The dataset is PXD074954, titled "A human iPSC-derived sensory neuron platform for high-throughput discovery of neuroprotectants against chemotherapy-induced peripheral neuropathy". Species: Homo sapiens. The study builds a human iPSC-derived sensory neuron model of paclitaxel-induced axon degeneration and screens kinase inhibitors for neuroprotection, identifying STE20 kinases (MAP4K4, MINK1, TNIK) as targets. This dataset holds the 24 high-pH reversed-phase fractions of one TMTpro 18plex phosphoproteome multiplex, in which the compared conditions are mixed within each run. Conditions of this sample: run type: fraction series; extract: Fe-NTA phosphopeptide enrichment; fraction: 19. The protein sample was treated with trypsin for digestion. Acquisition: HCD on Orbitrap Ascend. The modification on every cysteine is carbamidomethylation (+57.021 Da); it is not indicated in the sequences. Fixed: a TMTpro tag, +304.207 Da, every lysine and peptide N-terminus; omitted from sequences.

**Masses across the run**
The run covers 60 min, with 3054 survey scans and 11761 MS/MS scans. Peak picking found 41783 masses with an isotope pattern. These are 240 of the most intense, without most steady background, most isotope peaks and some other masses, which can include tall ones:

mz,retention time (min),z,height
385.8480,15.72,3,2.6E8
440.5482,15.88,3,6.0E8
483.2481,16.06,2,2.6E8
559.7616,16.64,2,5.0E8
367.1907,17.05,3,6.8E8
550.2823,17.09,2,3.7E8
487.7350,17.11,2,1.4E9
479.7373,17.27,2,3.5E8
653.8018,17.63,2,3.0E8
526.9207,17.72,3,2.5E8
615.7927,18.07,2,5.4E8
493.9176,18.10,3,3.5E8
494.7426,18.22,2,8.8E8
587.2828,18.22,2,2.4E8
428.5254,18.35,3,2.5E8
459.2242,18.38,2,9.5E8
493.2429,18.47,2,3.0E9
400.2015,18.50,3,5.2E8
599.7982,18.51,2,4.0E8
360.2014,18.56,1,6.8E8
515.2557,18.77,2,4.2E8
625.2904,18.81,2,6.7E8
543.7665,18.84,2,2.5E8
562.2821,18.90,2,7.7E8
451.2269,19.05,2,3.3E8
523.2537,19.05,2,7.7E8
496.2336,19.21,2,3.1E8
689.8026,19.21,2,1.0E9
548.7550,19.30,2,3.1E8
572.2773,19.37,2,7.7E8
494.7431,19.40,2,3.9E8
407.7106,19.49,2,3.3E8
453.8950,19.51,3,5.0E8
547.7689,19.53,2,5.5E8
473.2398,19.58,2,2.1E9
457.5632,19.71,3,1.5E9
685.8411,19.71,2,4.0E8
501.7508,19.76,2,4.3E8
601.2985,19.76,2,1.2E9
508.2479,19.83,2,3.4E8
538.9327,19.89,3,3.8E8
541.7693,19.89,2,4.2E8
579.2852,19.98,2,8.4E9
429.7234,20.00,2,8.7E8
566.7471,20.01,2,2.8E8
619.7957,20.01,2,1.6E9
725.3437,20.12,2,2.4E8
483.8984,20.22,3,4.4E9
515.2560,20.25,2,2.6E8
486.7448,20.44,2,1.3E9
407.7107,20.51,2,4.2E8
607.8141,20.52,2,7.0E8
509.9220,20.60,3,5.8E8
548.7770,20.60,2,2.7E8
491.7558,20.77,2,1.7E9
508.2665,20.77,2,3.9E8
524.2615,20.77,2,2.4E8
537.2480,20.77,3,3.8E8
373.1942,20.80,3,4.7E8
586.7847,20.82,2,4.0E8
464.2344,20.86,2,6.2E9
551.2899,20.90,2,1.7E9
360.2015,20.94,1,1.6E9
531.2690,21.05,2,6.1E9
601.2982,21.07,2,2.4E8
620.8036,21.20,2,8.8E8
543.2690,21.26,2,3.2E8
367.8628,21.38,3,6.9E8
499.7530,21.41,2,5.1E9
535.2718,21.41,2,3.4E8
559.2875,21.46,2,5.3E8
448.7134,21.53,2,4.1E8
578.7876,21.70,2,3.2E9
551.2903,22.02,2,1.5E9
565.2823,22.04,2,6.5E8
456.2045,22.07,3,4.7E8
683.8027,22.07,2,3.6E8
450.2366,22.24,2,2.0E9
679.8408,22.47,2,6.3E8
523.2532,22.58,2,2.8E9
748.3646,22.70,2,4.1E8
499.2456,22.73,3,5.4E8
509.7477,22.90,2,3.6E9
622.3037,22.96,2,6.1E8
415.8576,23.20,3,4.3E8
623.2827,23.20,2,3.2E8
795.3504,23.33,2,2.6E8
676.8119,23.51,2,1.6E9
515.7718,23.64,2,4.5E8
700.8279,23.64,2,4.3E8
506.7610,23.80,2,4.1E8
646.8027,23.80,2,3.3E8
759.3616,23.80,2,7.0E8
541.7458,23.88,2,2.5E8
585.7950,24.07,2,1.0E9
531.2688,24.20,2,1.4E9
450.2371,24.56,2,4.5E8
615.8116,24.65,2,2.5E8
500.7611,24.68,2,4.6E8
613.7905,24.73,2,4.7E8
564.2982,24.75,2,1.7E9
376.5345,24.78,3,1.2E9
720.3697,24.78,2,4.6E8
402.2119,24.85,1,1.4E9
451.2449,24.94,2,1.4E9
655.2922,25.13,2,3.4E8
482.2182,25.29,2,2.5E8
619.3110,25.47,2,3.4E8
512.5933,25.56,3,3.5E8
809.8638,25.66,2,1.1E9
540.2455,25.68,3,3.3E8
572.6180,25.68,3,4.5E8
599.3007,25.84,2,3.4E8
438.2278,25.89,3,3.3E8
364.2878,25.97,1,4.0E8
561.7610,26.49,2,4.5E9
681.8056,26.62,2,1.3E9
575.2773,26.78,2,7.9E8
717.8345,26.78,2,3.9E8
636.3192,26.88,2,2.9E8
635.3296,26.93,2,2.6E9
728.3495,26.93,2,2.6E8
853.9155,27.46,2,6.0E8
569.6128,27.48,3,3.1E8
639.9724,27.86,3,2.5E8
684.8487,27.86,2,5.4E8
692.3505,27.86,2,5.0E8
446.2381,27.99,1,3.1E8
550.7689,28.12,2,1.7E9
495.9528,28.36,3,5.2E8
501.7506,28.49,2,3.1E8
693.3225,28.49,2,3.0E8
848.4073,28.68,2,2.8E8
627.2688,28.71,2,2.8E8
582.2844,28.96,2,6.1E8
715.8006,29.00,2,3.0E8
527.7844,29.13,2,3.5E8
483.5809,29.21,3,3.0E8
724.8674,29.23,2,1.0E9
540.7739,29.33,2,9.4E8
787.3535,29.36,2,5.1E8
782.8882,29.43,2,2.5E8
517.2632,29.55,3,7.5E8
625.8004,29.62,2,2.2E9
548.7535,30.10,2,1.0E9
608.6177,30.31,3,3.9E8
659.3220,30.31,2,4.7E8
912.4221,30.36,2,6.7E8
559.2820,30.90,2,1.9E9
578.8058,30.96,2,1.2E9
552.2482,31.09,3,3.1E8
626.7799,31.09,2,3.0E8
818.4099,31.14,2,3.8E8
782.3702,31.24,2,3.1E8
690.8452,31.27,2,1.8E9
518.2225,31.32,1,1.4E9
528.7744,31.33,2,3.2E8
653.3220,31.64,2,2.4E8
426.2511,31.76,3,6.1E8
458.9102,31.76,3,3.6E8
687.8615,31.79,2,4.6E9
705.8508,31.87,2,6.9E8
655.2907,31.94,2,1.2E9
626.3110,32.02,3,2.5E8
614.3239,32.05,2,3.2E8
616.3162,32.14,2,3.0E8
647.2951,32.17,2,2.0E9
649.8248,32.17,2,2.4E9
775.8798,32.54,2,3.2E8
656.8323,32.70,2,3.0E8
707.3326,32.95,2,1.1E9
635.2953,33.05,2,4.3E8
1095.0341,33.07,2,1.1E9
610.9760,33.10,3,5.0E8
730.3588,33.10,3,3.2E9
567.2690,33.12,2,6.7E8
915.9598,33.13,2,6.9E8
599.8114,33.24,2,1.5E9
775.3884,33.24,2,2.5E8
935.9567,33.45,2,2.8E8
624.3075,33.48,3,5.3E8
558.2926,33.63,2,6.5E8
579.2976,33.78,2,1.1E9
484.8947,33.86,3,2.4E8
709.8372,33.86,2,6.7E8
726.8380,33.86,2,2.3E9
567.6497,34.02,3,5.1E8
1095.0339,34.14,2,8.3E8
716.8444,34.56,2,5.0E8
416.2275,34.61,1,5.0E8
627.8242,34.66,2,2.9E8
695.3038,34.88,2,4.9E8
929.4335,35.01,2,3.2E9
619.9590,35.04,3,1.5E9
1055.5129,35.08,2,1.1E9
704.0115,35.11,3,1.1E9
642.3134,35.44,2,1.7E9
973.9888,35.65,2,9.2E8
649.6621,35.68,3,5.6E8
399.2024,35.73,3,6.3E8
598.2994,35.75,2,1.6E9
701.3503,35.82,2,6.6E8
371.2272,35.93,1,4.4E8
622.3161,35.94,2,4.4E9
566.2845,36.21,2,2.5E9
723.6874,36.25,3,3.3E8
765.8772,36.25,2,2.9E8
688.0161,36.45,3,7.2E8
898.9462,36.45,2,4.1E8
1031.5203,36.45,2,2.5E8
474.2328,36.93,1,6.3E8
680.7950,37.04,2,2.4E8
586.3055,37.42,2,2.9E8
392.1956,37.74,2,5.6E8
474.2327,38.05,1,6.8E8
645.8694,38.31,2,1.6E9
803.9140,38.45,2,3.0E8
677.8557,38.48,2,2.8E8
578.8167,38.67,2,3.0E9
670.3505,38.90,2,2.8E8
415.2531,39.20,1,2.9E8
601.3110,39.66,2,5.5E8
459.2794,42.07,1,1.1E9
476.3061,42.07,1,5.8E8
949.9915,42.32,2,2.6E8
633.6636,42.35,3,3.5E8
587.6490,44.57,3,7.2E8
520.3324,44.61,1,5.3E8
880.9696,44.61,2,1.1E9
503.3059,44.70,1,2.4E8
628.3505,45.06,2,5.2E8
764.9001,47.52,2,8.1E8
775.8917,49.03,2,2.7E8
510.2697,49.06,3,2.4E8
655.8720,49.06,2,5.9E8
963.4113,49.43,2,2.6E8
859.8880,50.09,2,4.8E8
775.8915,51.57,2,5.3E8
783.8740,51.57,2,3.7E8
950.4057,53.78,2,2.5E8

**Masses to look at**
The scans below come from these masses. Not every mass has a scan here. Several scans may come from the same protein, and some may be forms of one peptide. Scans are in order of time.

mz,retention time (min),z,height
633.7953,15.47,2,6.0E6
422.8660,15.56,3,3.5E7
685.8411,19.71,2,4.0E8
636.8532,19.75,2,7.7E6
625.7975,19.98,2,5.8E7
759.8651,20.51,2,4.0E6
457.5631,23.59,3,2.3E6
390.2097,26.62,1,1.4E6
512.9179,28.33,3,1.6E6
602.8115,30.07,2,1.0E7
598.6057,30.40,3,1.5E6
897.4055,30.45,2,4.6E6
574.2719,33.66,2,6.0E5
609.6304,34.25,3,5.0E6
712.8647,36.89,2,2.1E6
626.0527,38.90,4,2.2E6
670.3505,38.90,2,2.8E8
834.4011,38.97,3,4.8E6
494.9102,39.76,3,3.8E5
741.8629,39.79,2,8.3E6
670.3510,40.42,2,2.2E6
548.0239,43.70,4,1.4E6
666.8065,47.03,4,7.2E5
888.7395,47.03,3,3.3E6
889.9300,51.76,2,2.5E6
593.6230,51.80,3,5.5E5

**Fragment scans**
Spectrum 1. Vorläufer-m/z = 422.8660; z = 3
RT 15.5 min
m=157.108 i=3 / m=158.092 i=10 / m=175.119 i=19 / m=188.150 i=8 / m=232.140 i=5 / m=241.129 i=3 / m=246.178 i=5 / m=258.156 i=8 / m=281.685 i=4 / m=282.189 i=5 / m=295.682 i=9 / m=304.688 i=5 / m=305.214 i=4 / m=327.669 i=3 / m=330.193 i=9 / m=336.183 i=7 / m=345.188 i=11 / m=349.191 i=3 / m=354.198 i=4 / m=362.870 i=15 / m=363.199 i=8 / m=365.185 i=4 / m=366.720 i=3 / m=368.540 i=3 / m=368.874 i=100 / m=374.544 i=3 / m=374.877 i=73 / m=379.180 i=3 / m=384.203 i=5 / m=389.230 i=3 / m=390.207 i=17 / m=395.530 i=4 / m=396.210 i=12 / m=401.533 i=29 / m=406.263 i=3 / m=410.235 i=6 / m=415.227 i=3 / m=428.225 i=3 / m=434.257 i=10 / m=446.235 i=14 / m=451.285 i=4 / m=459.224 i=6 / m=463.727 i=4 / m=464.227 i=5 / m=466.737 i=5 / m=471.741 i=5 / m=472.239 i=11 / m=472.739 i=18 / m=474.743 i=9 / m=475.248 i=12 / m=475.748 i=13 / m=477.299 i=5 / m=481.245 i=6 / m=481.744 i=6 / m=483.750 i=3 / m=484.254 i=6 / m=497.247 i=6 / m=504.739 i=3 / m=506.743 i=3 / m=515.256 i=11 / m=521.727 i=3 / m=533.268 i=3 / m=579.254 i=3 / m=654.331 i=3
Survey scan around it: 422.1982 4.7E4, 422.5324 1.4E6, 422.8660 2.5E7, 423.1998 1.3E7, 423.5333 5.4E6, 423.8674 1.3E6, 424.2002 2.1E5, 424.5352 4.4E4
Peptide: ERS[Phospho]TSM[Oxidation]R (confidence 80%); else ERSTS[Phospho]M[Oxidation]R (confidence 5%)
Positional isomers that this scan does not fully resolve.
Annotated peaks (best match): 401.533 is p-CH4SO³⁺; 175.119 is y1; 390.207 is p-H3PO4³⁺; 446.235 is y4-CH4SO; 345.188 is y3-CH4SO; 158.092 is y1-NH3; 434.257 is b1; 295.682 is b2²⁺; 330.193 is b3-H3PO4²⁺; 258.156 is y2-CH4SO; 305.214 is tag ion; 379.180 is b3²⁺; 157.108 is y1-H2O; 406.263 is a1; 579.254 is y5-H3PO4

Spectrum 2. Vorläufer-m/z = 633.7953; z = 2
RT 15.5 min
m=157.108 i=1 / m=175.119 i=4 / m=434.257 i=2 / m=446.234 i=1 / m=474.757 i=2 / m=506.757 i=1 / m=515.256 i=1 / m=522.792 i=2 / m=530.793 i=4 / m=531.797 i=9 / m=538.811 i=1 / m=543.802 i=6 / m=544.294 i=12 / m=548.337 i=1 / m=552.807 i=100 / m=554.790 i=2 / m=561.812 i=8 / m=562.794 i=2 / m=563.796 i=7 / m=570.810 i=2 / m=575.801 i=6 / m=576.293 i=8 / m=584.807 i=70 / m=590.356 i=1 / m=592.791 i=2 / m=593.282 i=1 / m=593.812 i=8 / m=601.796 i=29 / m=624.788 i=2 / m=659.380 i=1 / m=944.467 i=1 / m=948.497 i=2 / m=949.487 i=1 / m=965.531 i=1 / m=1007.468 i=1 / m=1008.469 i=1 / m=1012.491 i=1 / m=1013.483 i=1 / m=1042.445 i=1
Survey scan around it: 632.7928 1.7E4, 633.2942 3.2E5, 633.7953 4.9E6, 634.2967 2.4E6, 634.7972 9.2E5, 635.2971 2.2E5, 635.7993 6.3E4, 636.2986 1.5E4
Peptide: ERS[Phospho]TSM[Oxidation]R (confidence 60%); else ERSTS[Phospho]M[Oxidation]R (confidence 25%); else ERST[Phospho]SM[Oxidation]R (confidence 15%)
Positional isomers that this scan does not fully resolve.
Annotated peaks (best match): 584.807 is p-H3PO4²⁺; 601.796 is p-CH4SO²⁺; 175.119 is y1; 624.788 is p-H2O²⁺; 434.257 is b1; 659.380 is b3-H3PO4; 446.234 is y4-CH4SO; 590.356 is b2; 157.108 is y1-H2O

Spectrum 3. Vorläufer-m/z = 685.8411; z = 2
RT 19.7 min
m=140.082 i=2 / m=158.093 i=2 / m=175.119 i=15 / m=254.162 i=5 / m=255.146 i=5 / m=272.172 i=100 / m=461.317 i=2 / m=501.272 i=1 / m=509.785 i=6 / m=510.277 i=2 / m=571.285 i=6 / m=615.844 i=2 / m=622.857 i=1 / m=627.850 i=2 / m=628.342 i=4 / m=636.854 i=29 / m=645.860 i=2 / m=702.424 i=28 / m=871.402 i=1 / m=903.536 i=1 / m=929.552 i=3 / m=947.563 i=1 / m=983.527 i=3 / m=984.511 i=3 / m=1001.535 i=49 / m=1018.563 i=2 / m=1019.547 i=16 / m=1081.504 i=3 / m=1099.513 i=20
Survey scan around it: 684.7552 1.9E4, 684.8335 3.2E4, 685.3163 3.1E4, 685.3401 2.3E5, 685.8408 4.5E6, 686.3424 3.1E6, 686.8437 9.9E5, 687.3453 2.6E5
Peptide: RTGT[Phospho]PSDPR (confidence 75%); else RT[Phospho]GTPSDPR (confidence 20%)
Positional isomers that this scan does not fully resolve.
Annotated peaks (best match): 272.172 is y2; 1001.535 is b7-H3PO4; 636.854 is p-H3PO4²⁺; 702.424 is b4-H3PO4; 1099.513 is b7; 175.119 is y1; 571.285 is y5; 255.146 is y2-NH3; 254.162 is y2-H2O; 1081.504 is b7-H2O; 158.093 is y1-NH3; 461.317 is b1; 501.272 is b7-H3PO4²⁺

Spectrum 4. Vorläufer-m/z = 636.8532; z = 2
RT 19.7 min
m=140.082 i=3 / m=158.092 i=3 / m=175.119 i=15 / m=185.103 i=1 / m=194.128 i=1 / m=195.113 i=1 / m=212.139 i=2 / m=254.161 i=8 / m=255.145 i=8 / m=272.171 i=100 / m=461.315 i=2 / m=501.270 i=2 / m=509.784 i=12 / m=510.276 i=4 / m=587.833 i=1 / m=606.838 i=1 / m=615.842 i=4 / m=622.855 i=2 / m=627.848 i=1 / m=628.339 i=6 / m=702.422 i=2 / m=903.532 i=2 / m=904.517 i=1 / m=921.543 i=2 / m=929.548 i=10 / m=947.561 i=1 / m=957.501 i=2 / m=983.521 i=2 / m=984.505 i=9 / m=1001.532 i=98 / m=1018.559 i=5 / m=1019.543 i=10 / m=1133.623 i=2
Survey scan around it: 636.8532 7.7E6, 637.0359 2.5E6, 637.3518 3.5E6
Peptide: no confident match

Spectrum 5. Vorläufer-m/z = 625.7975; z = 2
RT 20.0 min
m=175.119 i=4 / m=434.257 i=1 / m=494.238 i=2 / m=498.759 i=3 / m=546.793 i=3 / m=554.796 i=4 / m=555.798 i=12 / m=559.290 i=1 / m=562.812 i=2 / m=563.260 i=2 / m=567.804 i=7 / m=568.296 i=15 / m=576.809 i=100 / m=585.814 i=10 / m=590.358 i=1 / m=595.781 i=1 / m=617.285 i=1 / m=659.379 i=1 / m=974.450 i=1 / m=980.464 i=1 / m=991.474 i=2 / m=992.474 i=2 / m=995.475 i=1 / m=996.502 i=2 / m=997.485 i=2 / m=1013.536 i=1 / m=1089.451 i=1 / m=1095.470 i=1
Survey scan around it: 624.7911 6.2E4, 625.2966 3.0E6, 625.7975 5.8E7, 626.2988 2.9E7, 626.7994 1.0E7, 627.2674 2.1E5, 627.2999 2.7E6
Peptide: ERS[Phospho]TSMR (confidence 95%)
Annotated peaks: 576.809 is p-H3PO4²⁺; 175.119 is y1; 563.260 is y5-H3PO4; 494.238 is y4; 617.285 is p-NH3²⁺; 434.257 is b1; 659.379 is b3-H3PO4; 590.358 is b2

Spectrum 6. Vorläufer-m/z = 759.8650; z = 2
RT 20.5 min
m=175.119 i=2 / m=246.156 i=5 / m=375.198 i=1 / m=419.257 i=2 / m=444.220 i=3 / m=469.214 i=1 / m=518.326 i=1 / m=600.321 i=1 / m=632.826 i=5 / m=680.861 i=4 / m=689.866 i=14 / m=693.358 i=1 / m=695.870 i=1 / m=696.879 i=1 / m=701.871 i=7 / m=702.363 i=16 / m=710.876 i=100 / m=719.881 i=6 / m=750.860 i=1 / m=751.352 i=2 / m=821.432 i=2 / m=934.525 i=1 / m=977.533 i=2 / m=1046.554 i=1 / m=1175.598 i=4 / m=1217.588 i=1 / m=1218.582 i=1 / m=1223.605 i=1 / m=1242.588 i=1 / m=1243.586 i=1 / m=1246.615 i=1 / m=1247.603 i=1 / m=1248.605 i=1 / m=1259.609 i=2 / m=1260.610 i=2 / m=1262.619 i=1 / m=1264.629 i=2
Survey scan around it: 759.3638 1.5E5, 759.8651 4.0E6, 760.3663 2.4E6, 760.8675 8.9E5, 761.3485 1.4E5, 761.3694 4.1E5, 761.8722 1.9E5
Peptide: NVSSERS[Phospho]EAR (confidence 99%)
Annotated peaks: 710.876 is p-H3PO4²⁺; 246.156 is y2; 1175.598 is b8-H3PO4; 444.220 is y4-H3PO4; 175.119 is y1; 751.352 is p-NH3²⁺; 821.432 is b5; 977.533 is b6; 419.257 is b1; 750.860 is p-H2O²⁺; 1046.554 is b7-H3PO4; 518.326 is b2; 600.321 is y5-H3PO4; 375.198 is y3

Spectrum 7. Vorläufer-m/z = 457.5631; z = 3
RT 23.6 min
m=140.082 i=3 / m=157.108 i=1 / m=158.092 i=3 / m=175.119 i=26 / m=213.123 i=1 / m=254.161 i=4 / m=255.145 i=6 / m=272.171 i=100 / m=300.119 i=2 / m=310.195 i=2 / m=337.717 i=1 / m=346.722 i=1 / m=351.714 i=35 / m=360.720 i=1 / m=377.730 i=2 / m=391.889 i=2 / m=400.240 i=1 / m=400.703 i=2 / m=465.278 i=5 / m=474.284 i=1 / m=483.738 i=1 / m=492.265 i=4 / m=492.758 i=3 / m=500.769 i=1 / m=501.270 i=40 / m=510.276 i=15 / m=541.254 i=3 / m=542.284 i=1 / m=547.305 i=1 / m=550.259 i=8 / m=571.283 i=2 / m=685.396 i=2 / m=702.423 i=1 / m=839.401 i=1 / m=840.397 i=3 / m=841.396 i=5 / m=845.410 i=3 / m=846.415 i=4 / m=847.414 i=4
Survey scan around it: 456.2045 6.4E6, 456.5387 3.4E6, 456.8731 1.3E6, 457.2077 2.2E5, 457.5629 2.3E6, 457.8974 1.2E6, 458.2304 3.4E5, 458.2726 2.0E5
Peptide: RTGT[Phospho]PSDPR (confidence 95%)
Annotated peaks: 272.171 is y2; 501.270 is b7-H3PO4²⁺; 351.714 is b4-H3PO4²⁺; 175.119 is y1; 550.259 is b7²⁺; 255.145 is y2-NH3; 254.161 is y2-H2O; 541.254 is b7-H2O²⁺; 158.092 is y1-NH3; 571.283 is y5; 310.195 is b3²⁺; 300.119 is internal PSD; 400.703 is b4²⁺; 157.108 is y1-H2O; 483.738 is b6-H2O²⁺; 702.423 is b4-H3PO4; 400.240 is b5-H3PO4²⁺

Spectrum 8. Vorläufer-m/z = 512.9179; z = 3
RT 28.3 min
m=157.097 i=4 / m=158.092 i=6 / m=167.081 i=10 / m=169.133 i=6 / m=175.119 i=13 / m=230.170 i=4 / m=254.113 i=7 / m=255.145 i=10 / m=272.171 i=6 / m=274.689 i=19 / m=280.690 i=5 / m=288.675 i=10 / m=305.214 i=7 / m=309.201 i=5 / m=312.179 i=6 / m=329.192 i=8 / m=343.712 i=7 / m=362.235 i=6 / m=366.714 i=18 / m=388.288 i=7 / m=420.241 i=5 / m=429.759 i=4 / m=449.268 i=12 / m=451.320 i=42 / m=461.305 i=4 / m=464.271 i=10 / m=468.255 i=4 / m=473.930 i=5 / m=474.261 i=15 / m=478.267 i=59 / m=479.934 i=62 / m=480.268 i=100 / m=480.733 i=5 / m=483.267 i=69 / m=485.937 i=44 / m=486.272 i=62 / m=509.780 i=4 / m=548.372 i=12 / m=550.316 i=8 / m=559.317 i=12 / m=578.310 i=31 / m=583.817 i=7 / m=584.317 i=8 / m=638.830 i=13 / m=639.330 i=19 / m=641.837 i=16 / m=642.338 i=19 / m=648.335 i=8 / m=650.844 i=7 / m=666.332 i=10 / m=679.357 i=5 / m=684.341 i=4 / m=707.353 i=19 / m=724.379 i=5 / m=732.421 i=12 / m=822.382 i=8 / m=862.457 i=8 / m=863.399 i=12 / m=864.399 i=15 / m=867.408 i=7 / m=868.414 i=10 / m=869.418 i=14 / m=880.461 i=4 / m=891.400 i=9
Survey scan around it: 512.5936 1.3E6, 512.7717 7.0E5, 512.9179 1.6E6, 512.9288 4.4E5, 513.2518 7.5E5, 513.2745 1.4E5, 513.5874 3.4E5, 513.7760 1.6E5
Peptide: GSEEDS[Phospho]PK (confidence 99%)
Annotated peaks: 451.320 is y1; 578.310 is b3; 274.689 is y2²⁺; 707.353 is b4; 366.714 is y4-H3PO4²⁺; 449.268 is b2; 732.421 is y4-H3PO4; 548.372 is y2; 891.400 is b6-H3PO4; 822.382 is b5; 550.316 is a3; 305.214 is tag ion; 362.235 is b1; 309.201 is y3-H3PO4²⁺; 679.357 is a4

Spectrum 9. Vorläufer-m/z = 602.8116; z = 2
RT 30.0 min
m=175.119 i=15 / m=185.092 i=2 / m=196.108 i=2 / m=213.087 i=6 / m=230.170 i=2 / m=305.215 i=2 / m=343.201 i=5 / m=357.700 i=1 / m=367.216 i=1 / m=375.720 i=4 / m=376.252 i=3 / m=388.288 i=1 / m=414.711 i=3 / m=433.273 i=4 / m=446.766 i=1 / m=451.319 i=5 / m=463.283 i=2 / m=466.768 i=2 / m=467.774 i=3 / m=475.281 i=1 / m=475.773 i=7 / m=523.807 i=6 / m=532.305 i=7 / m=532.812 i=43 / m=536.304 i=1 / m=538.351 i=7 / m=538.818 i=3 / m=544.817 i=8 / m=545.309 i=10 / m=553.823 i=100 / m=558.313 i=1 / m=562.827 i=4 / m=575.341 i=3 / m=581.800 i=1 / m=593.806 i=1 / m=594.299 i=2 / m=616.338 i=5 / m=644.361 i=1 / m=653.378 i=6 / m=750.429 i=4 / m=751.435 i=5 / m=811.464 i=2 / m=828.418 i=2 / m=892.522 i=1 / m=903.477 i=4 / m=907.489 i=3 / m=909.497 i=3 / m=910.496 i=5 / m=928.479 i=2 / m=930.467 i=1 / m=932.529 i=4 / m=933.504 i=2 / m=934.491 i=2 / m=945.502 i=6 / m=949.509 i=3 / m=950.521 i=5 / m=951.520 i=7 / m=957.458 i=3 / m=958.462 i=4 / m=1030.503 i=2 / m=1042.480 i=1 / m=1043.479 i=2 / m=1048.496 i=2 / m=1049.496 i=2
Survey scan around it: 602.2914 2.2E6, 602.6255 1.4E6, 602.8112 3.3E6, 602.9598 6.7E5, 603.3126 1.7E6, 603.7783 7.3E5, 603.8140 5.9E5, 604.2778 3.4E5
Peptide: ASS[Phospho]PFRR (confidence 60%)
Annotated peaks: 553.823 is p-H3PO4²⁺; 175.119 is y1; 532.305 is b3-H3PO4; 932.529 is b6-H3PO4; 376.252 is b1; 575.341 is y4; 594.299 is p-NH3²⁺; 1030.503 is b6; 305.215 is tag ion; 463.283 is b2; 466.768 is b6-H3PO4²⁺; 593.806 is p-H2O²⁺; 644.361 is y5-H3PO4; 558.313 is y4-NH3

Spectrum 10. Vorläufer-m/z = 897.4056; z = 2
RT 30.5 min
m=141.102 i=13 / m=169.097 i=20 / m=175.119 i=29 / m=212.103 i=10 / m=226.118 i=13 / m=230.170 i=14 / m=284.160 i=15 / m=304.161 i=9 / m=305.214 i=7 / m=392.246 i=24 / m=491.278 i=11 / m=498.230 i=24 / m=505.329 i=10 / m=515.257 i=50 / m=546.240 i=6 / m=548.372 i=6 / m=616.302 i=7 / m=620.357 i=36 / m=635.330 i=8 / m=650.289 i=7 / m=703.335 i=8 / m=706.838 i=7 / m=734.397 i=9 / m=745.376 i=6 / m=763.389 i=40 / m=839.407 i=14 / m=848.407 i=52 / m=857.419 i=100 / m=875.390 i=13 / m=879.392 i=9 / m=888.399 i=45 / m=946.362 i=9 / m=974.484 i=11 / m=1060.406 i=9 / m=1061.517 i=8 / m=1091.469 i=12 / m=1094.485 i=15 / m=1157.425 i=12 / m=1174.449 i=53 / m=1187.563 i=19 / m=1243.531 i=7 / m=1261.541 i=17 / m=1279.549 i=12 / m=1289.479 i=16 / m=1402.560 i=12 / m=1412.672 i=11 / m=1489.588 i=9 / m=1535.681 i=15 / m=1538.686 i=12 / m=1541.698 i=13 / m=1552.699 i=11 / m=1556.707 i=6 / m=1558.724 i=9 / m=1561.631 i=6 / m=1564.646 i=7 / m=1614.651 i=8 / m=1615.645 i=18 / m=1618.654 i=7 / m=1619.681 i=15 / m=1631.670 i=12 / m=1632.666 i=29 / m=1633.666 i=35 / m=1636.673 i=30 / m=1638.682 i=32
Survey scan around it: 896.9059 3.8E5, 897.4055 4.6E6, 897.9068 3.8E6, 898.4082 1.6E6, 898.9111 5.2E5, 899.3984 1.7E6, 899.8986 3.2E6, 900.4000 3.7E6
Peptide: SLDNNY[Phospho]STPNER (confidence 99%)
Annotated peaks: 1174.449 is y9; 848.407 is p-H3PO4²⁺; 515.257 is y4; 888.399 is p-H2O²⁺; 620.357 is b3; 175.119 is y1; 498.230 is y4-NH3; 392.246 is b1; 1261.541 is b8-H2O; 1289.479 is y10; 1619.681 is b11; 1157.425 is y9-NH3; 1091.469 is b6; 1402.560 is y11; 1279.549 is b8; 212.103 is internal PN; 505.329 is b2; 946.362 is y7; 734.397 is b4; 1060.406 is y8; 304.161 is y2; 703.335 is y6; 616.302 is y5; 305.214 is tag ion

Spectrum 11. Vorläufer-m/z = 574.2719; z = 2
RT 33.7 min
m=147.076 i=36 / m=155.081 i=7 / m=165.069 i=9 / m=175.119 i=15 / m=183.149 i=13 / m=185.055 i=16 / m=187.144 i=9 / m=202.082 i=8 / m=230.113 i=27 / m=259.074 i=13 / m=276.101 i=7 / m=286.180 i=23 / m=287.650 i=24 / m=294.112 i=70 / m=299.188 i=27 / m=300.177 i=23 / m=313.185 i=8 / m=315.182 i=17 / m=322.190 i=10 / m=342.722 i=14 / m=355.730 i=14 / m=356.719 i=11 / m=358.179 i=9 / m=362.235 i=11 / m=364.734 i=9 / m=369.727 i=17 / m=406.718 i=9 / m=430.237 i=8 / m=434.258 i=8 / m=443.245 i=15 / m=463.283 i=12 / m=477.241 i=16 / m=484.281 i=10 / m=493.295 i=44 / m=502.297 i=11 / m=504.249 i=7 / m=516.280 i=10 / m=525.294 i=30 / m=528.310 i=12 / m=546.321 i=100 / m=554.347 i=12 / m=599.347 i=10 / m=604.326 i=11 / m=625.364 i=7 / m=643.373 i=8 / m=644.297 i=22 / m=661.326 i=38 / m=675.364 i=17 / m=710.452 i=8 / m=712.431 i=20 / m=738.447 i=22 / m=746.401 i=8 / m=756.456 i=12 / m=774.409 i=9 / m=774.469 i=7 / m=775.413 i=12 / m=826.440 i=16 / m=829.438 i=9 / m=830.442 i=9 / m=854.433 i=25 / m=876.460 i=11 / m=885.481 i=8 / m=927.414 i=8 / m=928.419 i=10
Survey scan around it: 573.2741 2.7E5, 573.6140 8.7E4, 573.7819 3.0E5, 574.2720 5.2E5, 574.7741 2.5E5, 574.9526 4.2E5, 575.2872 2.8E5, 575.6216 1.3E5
Peptide: GTT[Phospho]PLM[Oxidation]Q (confidence 99%)
Annotated peaks: 546.321 is b3-H3PO4; 294.112 is y2; 147.076 is y1; 230.113 is y2-CH4SO; 854.433 is b5; 644.297 is b3; 826.440 is a5; 463.283 is b2; 756.456 is b5-H3PO4; 362.235 is b1; 358.179 is internal PLM[Oxidation]; 643.373 is b4-H3PO4; 504.249 is y4; 276.101 is y2-H2O

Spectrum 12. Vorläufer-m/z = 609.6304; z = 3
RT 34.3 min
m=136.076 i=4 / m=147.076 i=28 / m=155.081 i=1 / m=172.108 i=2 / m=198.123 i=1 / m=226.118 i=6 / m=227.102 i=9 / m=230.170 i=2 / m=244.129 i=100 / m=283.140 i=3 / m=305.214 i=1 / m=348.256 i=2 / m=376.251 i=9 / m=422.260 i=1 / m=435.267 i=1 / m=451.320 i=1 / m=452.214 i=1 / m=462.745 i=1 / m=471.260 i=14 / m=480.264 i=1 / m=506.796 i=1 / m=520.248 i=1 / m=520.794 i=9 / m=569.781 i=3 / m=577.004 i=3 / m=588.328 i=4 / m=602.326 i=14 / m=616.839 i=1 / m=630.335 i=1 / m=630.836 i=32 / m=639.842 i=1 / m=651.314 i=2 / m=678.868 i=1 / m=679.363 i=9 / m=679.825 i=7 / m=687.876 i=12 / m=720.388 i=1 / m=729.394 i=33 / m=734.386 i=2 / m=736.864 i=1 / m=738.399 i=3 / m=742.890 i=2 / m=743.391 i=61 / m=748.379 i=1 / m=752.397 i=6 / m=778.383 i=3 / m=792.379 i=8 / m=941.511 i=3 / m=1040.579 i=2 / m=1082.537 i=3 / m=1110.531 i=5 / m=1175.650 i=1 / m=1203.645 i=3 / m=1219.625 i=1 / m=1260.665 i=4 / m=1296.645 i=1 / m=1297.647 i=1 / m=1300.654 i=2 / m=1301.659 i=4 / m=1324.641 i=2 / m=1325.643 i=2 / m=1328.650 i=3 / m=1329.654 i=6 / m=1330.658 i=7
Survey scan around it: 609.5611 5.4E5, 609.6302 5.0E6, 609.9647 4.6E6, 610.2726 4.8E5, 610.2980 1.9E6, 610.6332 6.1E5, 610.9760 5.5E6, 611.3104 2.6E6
Peptide: APS[Phospho]RQDVYGPQPQ (confidence 99%)
Annotated peaks: 244.129 is y2; 743.391 is b11-H3PO4²⁺; 630.836 is b9-H3PO4²⁺; 147.076 is y1; 471.260 is b6-H3PO4²⁺; 602.326 is b8-H3PO4²⁺; 520.794 is b7-H3PO4²⁺; 679.363 is b10-H3PO4²⁺; 227.102 is y2-NH3; 376.251 is b1; 792.379 is b11²⁺; 679.825 is b9²⁺; 226.118 is y2-H2O; 1260.665 is b9-H3PO4; 136.076 is immonium Y; 941.511 is b6-H3PO4; 1203.645 is b8-H3PO4; 283.140 is internal GPQ; 569.781 is b7²⁺; 1040.579 is b7-H3PO4; 651.314 is b8²⁺; 348.256 is a1; 155.081 is internal GP; 305.214 is tag ion; 520.248 is b6²⁺; 452.214 is y4-NH3

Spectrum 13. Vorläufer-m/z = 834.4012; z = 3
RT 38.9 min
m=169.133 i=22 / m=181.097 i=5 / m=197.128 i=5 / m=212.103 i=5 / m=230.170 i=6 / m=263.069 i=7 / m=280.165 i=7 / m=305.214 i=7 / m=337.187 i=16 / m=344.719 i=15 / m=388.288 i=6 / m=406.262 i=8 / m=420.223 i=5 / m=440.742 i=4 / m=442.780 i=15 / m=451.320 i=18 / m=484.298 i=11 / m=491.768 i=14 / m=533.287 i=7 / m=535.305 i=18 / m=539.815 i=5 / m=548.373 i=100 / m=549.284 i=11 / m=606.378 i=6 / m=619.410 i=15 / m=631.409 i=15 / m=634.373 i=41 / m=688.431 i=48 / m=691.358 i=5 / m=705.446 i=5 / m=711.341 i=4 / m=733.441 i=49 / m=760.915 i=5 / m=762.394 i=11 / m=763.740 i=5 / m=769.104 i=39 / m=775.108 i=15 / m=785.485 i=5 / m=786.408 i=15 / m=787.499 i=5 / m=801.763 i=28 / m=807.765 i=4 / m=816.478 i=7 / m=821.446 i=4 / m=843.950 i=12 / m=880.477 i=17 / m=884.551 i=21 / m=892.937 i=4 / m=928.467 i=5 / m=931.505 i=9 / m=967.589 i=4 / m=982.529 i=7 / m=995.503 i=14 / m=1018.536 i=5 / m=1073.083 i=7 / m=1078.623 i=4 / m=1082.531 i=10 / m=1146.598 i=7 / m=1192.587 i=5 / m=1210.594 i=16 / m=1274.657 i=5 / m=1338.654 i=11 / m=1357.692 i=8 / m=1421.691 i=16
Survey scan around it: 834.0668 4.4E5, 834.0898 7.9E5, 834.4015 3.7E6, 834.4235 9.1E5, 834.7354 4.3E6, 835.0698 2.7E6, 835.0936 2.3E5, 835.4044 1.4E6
Peptide: TEVVM[Oxidation]N[Deamidated]S[Phospho]QQTPVGT[Phospho]PK (confidence 90%)
Annotated peaks: 548.373 is y2; 733.441 is b4; 688.431 is y4-H3PO4; 634.373 is b3; 169.133 is internal PV-CO; 884.551 is y6-H3PO4; 535.305 is b2; 451.320 is y1; 880.477 is b5; 1421.691 is b10-H3PO4; 631.409 is y3-H3PO4; 442.780 is y6-H3PO4²⁺; 344.719 is y4-H3PO4²⁺; 786.408 is y4; 491.768 is y6²⁺; 995.503 is b6; 931.505 is b6-CH4SO; 406.262 is b1; 982.529 is y6; 816.478 is b5-CH4SO; 263.069 is internal M[Oxidation]N[Deamidated]; 533.287 is y7-H2O²⁺; 305.214 is tag ion; 606.378 is a3; 197.128 is internal PV; 705.446 is a4; 1192.587 is b8-H3PO4; 787.499 is y5-H3PO4

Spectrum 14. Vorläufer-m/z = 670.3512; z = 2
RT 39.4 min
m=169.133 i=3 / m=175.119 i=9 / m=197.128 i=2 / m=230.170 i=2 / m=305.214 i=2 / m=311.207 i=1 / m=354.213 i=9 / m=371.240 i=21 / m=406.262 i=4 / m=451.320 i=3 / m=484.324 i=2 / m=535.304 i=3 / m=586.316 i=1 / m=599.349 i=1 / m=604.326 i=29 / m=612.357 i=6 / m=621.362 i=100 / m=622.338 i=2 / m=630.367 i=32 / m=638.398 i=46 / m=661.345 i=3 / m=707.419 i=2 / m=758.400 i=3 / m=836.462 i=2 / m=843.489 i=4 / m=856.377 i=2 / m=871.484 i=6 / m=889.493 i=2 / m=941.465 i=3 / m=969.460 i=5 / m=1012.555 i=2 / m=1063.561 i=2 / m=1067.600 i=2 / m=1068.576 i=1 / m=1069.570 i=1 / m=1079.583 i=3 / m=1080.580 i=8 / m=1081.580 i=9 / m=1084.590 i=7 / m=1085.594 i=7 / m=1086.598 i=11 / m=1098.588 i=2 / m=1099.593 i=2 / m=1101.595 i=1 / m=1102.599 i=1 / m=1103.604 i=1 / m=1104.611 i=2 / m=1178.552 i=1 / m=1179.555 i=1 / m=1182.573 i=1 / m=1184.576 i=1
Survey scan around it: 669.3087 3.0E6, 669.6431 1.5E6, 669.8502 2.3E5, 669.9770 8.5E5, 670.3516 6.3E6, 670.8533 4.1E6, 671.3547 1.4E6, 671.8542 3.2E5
Peptide: TES[Phospho]PGIPVR (confidence 99%)
Annotated peaks: 621.362 is p-H3PO4²⁺; 638.398 is y6; 604.326 is b3-H3PO4; 371.240 is y3; 175.119 is y1; 354.213 is y3-NH3; 871.484 is b6-H3PO4; 969.460 is b6; 406.262 is b1; 169.133 is internal PV-CO; 535.304 is b2; 758.400 is b5-H3PO4; 941.465 is a6; 661.345 is p-H2O²⁺; 484.324 is y4; 707.419 is y7-H3PO4; 197.128 is internal PV; 856.377 is b5; 836.462 is y8-H3PO4; 305.214 is tag ion; 1067.600 is b8-H3PO4

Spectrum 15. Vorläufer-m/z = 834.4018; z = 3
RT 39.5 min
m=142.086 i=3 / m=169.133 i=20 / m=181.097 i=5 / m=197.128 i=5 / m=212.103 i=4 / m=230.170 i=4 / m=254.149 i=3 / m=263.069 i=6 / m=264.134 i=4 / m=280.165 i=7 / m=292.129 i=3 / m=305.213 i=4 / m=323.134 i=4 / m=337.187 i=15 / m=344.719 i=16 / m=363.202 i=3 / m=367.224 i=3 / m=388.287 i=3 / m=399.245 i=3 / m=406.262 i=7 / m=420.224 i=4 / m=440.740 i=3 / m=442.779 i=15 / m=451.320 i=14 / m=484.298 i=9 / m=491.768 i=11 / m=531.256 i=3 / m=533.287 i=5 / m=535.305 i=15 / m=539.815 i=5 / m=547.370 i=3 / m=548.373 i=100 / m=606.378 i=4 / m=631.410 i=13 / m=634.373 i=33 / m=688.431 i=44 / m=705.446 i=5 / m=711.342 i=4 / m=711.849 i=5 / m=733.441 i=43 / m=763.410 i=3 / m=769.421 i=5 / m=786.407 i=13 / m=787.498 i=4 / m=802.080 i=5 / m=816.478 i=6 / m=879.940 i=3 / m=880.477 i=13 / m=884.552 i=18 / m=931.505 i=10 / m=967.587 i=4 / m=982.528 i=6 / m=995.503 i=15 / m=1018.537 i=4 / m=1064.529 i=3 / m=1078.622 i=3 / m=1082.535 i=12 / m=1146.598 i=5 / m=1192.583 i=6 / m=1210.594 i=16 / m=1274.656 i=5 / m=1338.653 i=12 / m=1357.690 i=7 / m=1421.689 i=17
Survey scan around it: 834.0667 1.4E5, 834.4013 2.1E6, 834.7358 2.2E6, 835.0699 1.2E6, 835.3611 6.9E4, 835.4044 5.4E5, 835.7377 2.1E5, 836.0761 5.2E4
The same precursor as scan 13. Shared peaks include scan 13's b4, b5, b6, y1, y2, y4, y6 and y6²⁺.
Peptide: TEVVM[Oxidation]N[Deamidated]S[Phospho]QQTPVGT[Phospho]PK (confidence 90%)
Annotated peaks: 548.373 is y2; 688.431 is y4-H3PO4; 733.441 is b4; 634.373 is b3; 169.133 is internal PV-CO; 884.552 is y6-H3PO4; 1421.689 is b10-H3PO4; 344.719 is y4-H3PO4²⁺; 995.503 is b6; 535.305 is b2; 442.779 is y6-H3PO4²⁺; 451.320 is y1; 880.477 is b5; 631.410 is y3-H3PO4; 786.407 is y4; 491.768 is y6²⁺; 931.505 is b6-CH4SO; 406.262 is b1; 263.069 is internal M[Oxidation]N[Deamidated]; 982.528 is y6; 816.478 is b5-CH4SO; 1192.583 is b8-H3PO4; 533.287 is y7-H2O²⁺; 705.446 is a4; 197.128 is internal PV; 606.378 is a3; 787.498 is y5-H3PO4; 305.213 is tag ion; 1064.529 is b7-H3PO4; 254.149 is internal PVG

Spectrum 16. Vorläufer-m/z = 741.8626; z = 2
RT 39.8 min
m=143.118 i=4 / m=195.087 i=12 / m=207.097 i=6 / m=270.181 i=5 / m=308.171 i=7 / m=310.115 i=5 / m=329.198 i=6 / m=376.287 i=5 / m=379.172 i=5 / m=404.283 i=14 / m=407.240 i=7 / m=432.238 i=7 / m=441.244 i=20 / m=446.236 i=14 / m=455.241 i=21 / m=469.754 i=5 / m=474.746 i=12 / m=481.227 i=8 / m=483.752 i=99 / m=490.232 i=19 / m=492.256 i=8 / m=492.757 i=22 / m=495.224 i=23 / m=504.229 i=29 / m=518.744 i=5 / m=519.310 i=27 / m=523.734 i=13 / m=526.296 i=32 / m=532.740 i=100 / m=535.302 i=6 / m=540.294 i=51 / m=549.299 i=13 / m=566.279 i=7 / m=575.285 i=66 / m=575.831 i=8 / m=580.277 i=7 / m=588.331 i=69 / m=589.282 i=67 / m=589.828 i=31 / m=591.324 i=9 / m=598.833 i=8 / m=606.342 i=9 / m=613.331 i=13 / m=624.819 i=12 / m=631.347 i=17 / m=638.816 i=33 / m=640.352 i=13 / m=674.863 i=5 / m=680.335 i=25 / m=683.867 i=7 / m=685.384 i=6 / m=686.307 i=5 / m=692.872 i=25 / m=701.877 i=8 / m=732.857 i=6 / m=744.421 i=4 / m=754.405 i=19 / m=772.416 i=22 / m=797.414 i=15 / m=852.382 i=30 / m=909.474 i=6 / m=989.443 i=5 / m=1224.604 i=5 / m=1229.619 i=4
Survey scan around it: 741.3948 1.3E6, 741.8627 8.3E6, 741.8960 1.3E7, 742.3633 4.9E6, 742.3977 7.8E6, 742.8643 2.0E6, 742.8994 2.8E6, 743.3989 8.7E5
Peptide: VDS[Phospho]PSHGLVTS (confidence 99%)
Annotated peaks: 532.740 is b7²⁺; 483.752 is b7-H3PO4²⁺; 588.331 is b3-H3PO4; 589.282 is b8²⁺; 540.294 is b8-H3PO4²⁺; 638.816 is b9²⁺; 589.828 is b9-H3PO4²⁺; 852.382 is b5-H2O; 504.229 is b6²⁺; 519.310 is b2; 692.872 is p-H3PO4²⁺; 680.335 is b10-H2O²⁺; 495.224 is b6-H2O²⁺; 772.416 is b5-H3PO4; 455.241 is b6-H3PO4²⁺; 797.414 is y8; 404.283 is b1; 640.352 is b10-H3PO4²⁺; 523.734 is b7-H2O²⁺; 613.331 is y6; 195.087 is internal HG; 591.324 is internal PSHGLV; 492.256 is internal PSHGL; 580.277 is b8-H2O²⁺; 308.171 is internal HGL; 407.240 is internal HGLV; 207.097 is y2; 909.474 is b6-H3PO4; 685.384 is b4-H3PO4; 732.857 is p-H2O²⁺; 686.307 is b3; 379.172 is internal PSHG; 270.181 is internal GLV; 376.287 is a1; 989.443 is b6-H2O

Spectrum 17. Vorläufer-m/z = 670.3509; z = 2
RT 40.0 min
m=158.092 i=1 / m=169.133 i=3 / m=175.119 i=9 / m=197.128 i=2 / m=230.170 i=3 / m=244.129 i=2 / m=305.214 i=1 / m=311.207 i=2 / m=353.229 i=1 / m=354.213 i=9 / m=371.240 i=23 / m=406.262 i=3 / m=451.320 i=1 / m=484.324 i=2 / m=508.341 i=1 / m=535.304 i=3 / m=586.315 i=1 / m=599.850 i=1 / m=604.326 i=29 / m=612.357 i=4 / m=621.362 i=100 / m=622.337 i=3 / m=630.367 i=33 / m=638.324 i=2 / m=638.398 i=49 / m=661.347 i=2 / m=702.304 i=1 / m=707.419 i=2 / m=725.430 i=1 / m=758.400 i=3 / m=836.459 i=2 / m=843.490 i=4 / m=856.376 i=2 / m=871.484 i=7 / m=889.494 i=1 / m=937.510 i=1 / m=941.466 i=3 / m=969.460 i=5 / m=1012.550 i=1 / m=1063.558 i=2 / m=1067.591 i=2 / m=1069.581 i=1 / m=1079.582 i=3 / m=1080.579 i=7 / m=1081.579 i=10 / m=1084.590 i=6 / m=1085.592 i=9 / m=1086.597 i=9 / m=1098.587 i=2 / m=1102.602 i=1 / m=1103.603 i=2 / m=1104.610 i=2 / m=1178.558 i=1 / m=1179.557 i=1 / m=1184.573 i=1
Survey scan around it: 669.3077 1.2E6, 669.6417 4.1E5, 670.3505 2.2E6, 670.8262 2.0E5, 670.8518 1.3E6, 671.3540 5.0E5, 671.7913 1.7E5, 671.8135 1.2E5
The same precursor as scan 14. Recurring here: that scan's b1, b2, b5, b6, y1, y3, y4 and y6.
Peptide: TES[Phospho]PGIPVR (confidence 99%)
Annotated peaks: 621.362 is p-H3PO4²⁺; 638.398 is y6; 604.326 is b3-H3PO4; 371.240 is y3; 175.119 is y1; 354.213 is y3-NH3; 871.484 is b6-H3PO4; 969.460 is b6; 758.400 is b5-H3PO4; 535.304 is b2; 941.466 is a6; 406.262 is b1; 169.133 is internal PV-CO; 856.376 is b5; 484.324 is y4; 661.347 is p-H2O²⁺; 707.419 is y7-H3PO4; 197.128 is internal PV; 836.459 is y8-H3PO4; 305.214 is tag ion; 353.229 is y3-H2O; 158.092 is y1-NH3; 702.304 is b3

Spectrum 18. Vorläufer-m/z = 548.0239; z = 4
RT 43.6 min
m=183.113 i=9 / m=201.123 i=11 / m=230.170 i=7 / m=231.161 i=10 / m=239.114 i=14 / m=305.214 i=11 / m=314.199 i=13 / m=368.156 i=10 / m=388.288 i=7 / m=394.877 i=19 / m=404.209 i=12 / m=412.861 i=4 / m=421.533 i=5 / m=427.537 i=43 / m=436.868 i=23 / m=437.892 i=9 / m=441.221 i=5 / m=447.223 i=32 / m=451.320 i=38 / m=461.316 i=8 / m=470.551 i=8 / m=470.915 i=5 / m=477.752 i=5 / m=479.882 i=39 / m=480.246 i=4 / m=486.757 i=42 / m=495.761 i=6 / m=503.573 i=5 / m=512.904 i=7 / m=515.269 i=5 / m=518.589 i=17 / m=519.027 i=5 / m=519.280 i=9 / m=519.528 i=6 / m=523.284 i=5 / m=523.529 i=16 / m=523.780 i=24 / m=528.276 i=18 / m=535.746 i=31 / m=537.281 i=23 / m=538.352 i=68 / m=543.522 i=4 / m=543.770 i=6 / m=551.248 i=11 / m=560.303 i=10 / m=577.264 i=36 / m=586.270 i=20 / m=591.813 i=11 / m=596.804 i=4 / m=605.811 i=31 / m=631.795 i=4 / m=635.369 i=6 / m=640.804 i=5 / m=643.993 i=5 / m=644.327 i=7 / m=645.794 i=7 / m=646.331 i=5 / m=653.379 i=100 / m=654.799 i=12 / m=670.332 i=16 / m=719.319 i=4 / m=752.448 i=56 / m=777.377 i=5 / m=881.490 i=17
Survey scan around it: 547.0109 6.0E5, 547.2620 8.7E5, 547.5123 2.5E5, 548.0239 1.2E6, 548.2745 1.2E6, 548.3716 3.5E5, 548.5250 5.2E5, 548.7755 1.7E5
Peptide: RPS[Phospho]TEDTHEVDSK (confidence 95%)
Annotated peaks: 653.379 is y3; 538.352 is y2; 752.448 is y4; 486.757 is b6-H3PO4²⁺; 479.882 is b9³⁺; 451.320 is y1; 577.264 is b7-H2O²⁺; 535.746 is b6²⁺; 605.811 is b8-H3PO4²⁺; 523.780 is p-H3PO4⁴⁺ iso1; 436.868 is b8³⁺; 537.281 is b7-H3PO4²⁺; 586.270 is b7²⁺; 881.490 is y5; 670.332 is b9-H3PO4²⁺; 523.529 is p-H3PO4⁴⁺; 239.114 is internal TH; 314.199 is b3-H3PO4²⁺; 654.799 is b8²⁺; 305.214 is tag ion; 551.248 is b11³⁺; 368.156 is internal THE; 560.303 is y7²⁺; 231.161 is b1²⁺; 461.316 is b1; 512.904 is b10³⁺; 645.794 is b8-H2O²⁺; 543.770 is p-NH3⁴⁺; 635.369 is y3-H2O; 777.377 is b11-H3PO4²⁺; 719.319 is b9²⁺; 543.522 is p-H2O⁴⁺

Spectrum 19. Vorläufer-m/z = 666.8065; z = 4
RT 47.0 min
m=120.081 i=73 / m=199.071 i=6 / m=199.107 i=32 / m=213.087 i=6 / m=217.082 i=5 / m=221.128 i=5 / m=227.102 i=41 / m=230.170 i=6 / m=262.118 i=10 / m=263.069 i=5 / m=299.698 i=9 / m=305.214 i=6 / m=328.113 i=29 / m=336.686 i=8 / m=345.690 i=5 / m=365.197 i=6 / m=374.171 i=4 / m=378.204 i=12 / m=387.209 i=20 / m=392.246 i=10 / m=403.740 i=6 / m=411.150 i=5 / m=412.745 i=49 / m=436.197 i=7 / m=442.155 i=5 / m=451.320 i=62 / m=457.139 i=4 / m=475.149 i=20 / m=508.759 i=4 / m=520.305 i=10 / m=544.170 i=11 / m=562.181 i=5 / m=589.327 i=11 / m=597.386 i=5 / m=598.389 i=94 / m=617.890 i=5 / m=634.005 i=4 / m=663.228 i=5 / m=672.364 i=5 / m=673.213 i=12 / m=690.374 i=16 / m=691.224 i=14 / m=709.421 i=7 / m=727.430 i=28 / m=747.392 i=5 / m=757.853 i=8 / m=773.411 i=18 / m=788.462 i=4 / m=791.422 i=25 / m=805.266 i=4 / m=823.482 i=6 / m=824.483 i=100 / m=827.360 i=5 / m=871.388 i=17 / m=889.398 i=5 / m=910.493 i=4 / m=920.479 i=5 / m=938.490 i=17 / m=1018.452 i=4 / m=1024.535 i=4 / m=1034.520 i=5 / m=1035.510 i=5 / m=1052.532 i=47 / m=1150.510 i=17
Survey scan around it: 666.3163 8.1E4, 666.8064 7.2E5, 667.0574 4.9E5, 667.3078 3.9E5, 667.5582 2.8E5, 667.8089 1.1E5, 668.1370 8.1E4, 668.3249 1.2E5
Peptide: SQS[Phospho]TTFNPDDM[Oxidation]SEPEFK (confidence 95%)
Annotated peaks: 824.483 is y4; 598.389 is y2; 120.081 is immonium F; 451.320 is y1; 412.745 is y4²⁺; 1052.532 is b7-H3PO4; 227.102 is internal EP; 199.107 is internal EP-CO; 328.113 is internal PDD; 727.430 is y3; 791.422 is b5-H3PO4; 475.149 is internal PDDM[Oxidation]; 871.388 is b5-H2O; 1150.510 is b7; 938.490 is b6-H3PO4; 690.374 is b4-H3PO4; 691.224 is internal PDDM[Oxidation]SE; 589.327 is b3-H3PO4; 520.305 is b2; 392.246 is b1; 262.118 is internal FN; 299.698 is y2²⁺; 757.853 is y10²⁺; 709.421 is y3-H2O; 403.740 is y4-H2O²⁺; 199.071 is internal SE-H2O; 305.214 is tag ion; 213.087 is internal PD; 562.181 is internal PDDM[Oxidation]S; 263.069 is internal DM[Oxidation]; 442.155 is internal NPDD; 217.082 is internal SE; 889.398 is b5; 374.171 is internal PEF; 1018.452 is b6-H2O

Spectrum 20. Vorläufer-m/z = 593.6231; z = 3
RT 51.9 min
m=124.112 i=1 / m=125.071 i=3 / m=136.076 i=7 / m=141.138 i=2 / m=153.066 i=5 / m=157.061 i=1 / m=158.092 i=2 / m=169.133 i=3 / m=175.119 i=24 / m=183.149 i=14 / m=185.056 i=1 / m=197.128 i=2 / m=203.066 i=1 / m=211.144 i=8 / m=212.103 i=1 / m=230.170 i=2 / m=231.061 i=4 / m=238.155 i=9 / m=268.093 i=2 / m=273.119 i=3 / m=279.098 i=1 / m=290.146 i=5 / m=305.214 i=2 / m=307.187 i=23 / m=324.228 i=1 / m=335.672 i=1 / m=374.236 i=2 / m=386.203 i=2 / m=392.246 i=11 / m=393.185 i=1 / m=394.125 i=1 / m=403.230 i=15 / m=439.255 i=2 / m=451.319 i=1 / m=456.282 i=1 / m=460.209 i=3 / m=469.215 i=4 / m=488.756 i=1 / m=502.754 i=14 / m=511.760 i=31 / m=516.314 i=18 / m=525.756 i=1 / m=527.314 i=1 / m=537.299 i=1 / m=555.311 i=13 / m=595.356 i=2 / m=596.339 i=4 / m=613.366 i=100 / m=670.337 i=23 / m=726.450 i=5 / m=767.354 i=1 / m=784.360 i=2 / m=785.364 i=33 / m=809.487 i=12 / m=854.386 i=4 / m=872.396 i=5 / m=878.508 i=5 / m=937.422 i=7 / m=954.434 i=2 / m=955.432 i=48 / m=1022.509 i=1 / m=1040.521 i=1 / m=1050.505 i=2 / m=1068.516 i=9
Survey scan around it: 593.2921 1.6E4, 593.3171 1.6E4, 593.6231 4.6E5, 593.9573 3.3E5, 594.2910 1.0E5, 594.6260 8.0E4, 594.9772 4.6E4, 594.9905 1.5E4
Peptide: SYDDST[Phospho]LPLIDR (confidence 95%)
Annotated peaks: 613.366 is y5; 955.432 is b6-H3PO4; 785.364 is b4; 175.119 is y1; 307.187 is y5²⁺; 670.337 is b3; 516.314 is y4; 403.230 is y3; 183.149 is internal LP-CO; 555.311 is b2; 809.487 is y7-H3PO4; 392.246 is b1; 1068.516 is b7-H3PO4; 211.144 is internal LP; 136.076 is immonium Y; 726.450 is y6; 290.146 is y2; 872.396 is b5; 231.061 is internal DD; 854.386 is b5-H2O; 596.339 is y5-NH3; 273.119 is y2-NH3; 158.092 is y1-NH3; 439.255 is internal PLID; 305.214 is tag ion; 386.203 is y3-NH3; 595.356 is y5-H2O; 185.056 is internal DS-H2O; 394.125 is internal YDD; 324.228 is internal LPL; 767.354 is b4-H2O; 279.098 is internal YD; 527.314 is a2; 537.299 is b2-H2O; 203.066 is internal DS

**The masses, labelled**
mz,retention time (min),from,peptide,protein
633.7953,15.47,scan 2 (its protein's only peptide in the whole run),ERS[Phospho]TSM[Oxidation]R (site uncertain),SREK1 (rests on one peptide)
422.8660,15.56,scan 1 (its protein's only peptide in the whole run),ERS[Phospho]TSM[Oxidation]R (site uncertain),SREK1 (rests on one peptide)
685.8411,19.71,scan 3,RTGT[Phospho]PSDPR (site uncertain),CTNND1
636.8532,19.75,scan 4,unlabelled,-
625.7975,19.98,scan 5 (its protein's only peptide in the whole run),ERS[Phospho]TSMR,SREK1 (rests on one peptide)
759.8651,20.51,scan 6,NVSSERS[Phospho]EAR,CTNND1
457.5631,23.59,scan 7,RTGT[Phospho]PSDPR,CTNND1
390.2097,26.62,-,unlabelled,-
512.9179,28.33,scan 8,GSEEDS[Phospho]PK,HTATSF1
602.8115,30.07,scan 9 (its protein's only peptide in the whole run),ASS[Phospho]PFRR (uncertain),"NOLC1, if the peptide is right (rests on one peptide)"
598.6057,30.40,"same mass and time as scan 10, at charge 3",SLDNNY[Phospho]STPNER,CTNND1
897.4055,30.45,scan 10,SLDNNY[Phospho]STPNER,CTNND1
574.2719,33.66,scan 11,GTT[Phospho]PLM[Oxidation]Q,CTNND1
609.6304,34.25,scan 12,APS[Phospho]RQDVYGPQPQ,CTNND1
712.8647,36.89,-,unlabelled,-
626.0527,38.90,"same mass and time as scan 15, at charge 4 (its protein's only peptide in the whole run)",TEVVM[Oxidation]N[Deamidated]S[Phospho]QQTPVGT[Phospho]PK,PALM (rests on one peptide)
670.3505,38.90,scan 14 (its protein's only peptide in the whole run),TES[Phospho]PGIPVR,ZNF362 (rests on one peptide)
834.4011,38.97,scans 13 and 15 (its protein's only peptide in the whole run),TEVVM[Oxidation]N[Deamidated]S[Phospho]QQTPVGT[Phospho]PK,PALM (rests on one peptide)
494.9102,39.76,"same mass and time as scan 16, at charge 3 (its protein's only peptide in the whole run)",VDS[Phospho]PSHGLVTS,DAXX (rests on one peptide)
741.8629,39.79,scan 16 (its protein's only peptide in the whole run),VDS[Phospho]PSHGLVTS,DAXX (rests on one peptide)
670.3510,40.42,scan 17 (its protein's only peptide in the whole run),TES[Phospho]PGIPVR,ZNF362 (rests on one peptide)
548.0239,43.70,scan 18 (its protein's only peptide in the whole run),RPS[Phospho]TEDTHEVDSK,TRPM7 (rests on one peptide)
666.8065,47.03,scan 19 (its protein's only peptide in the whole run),SQS[Phospho]TTFNPDDM[Oxidation]SEPEFK,PPFIBP1 (rests on one peptide)
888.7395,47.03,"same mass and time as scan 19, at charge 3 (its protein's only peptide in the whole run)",SQS[Phospho]TTFNPDDM[Oxidation]SEPEFK,PPFIBP1 (rests on one peptide)
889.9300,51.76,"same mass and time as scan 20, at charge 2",SYDDST[Phospho]LPLIDR,CTNND1
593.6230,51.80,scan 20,SYDDST[Phospho]LPLIDR,CTNND1

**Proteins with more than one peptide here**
- Scans 3, 6, 7, 10, 11, 12 and 20: 6 peptides of Catenin delta-1 (CTNND1, O60716). These scans cover residues 250-262, 307-315, 536-545, 864-875, 899-910 and 931-937 of its 968 residues.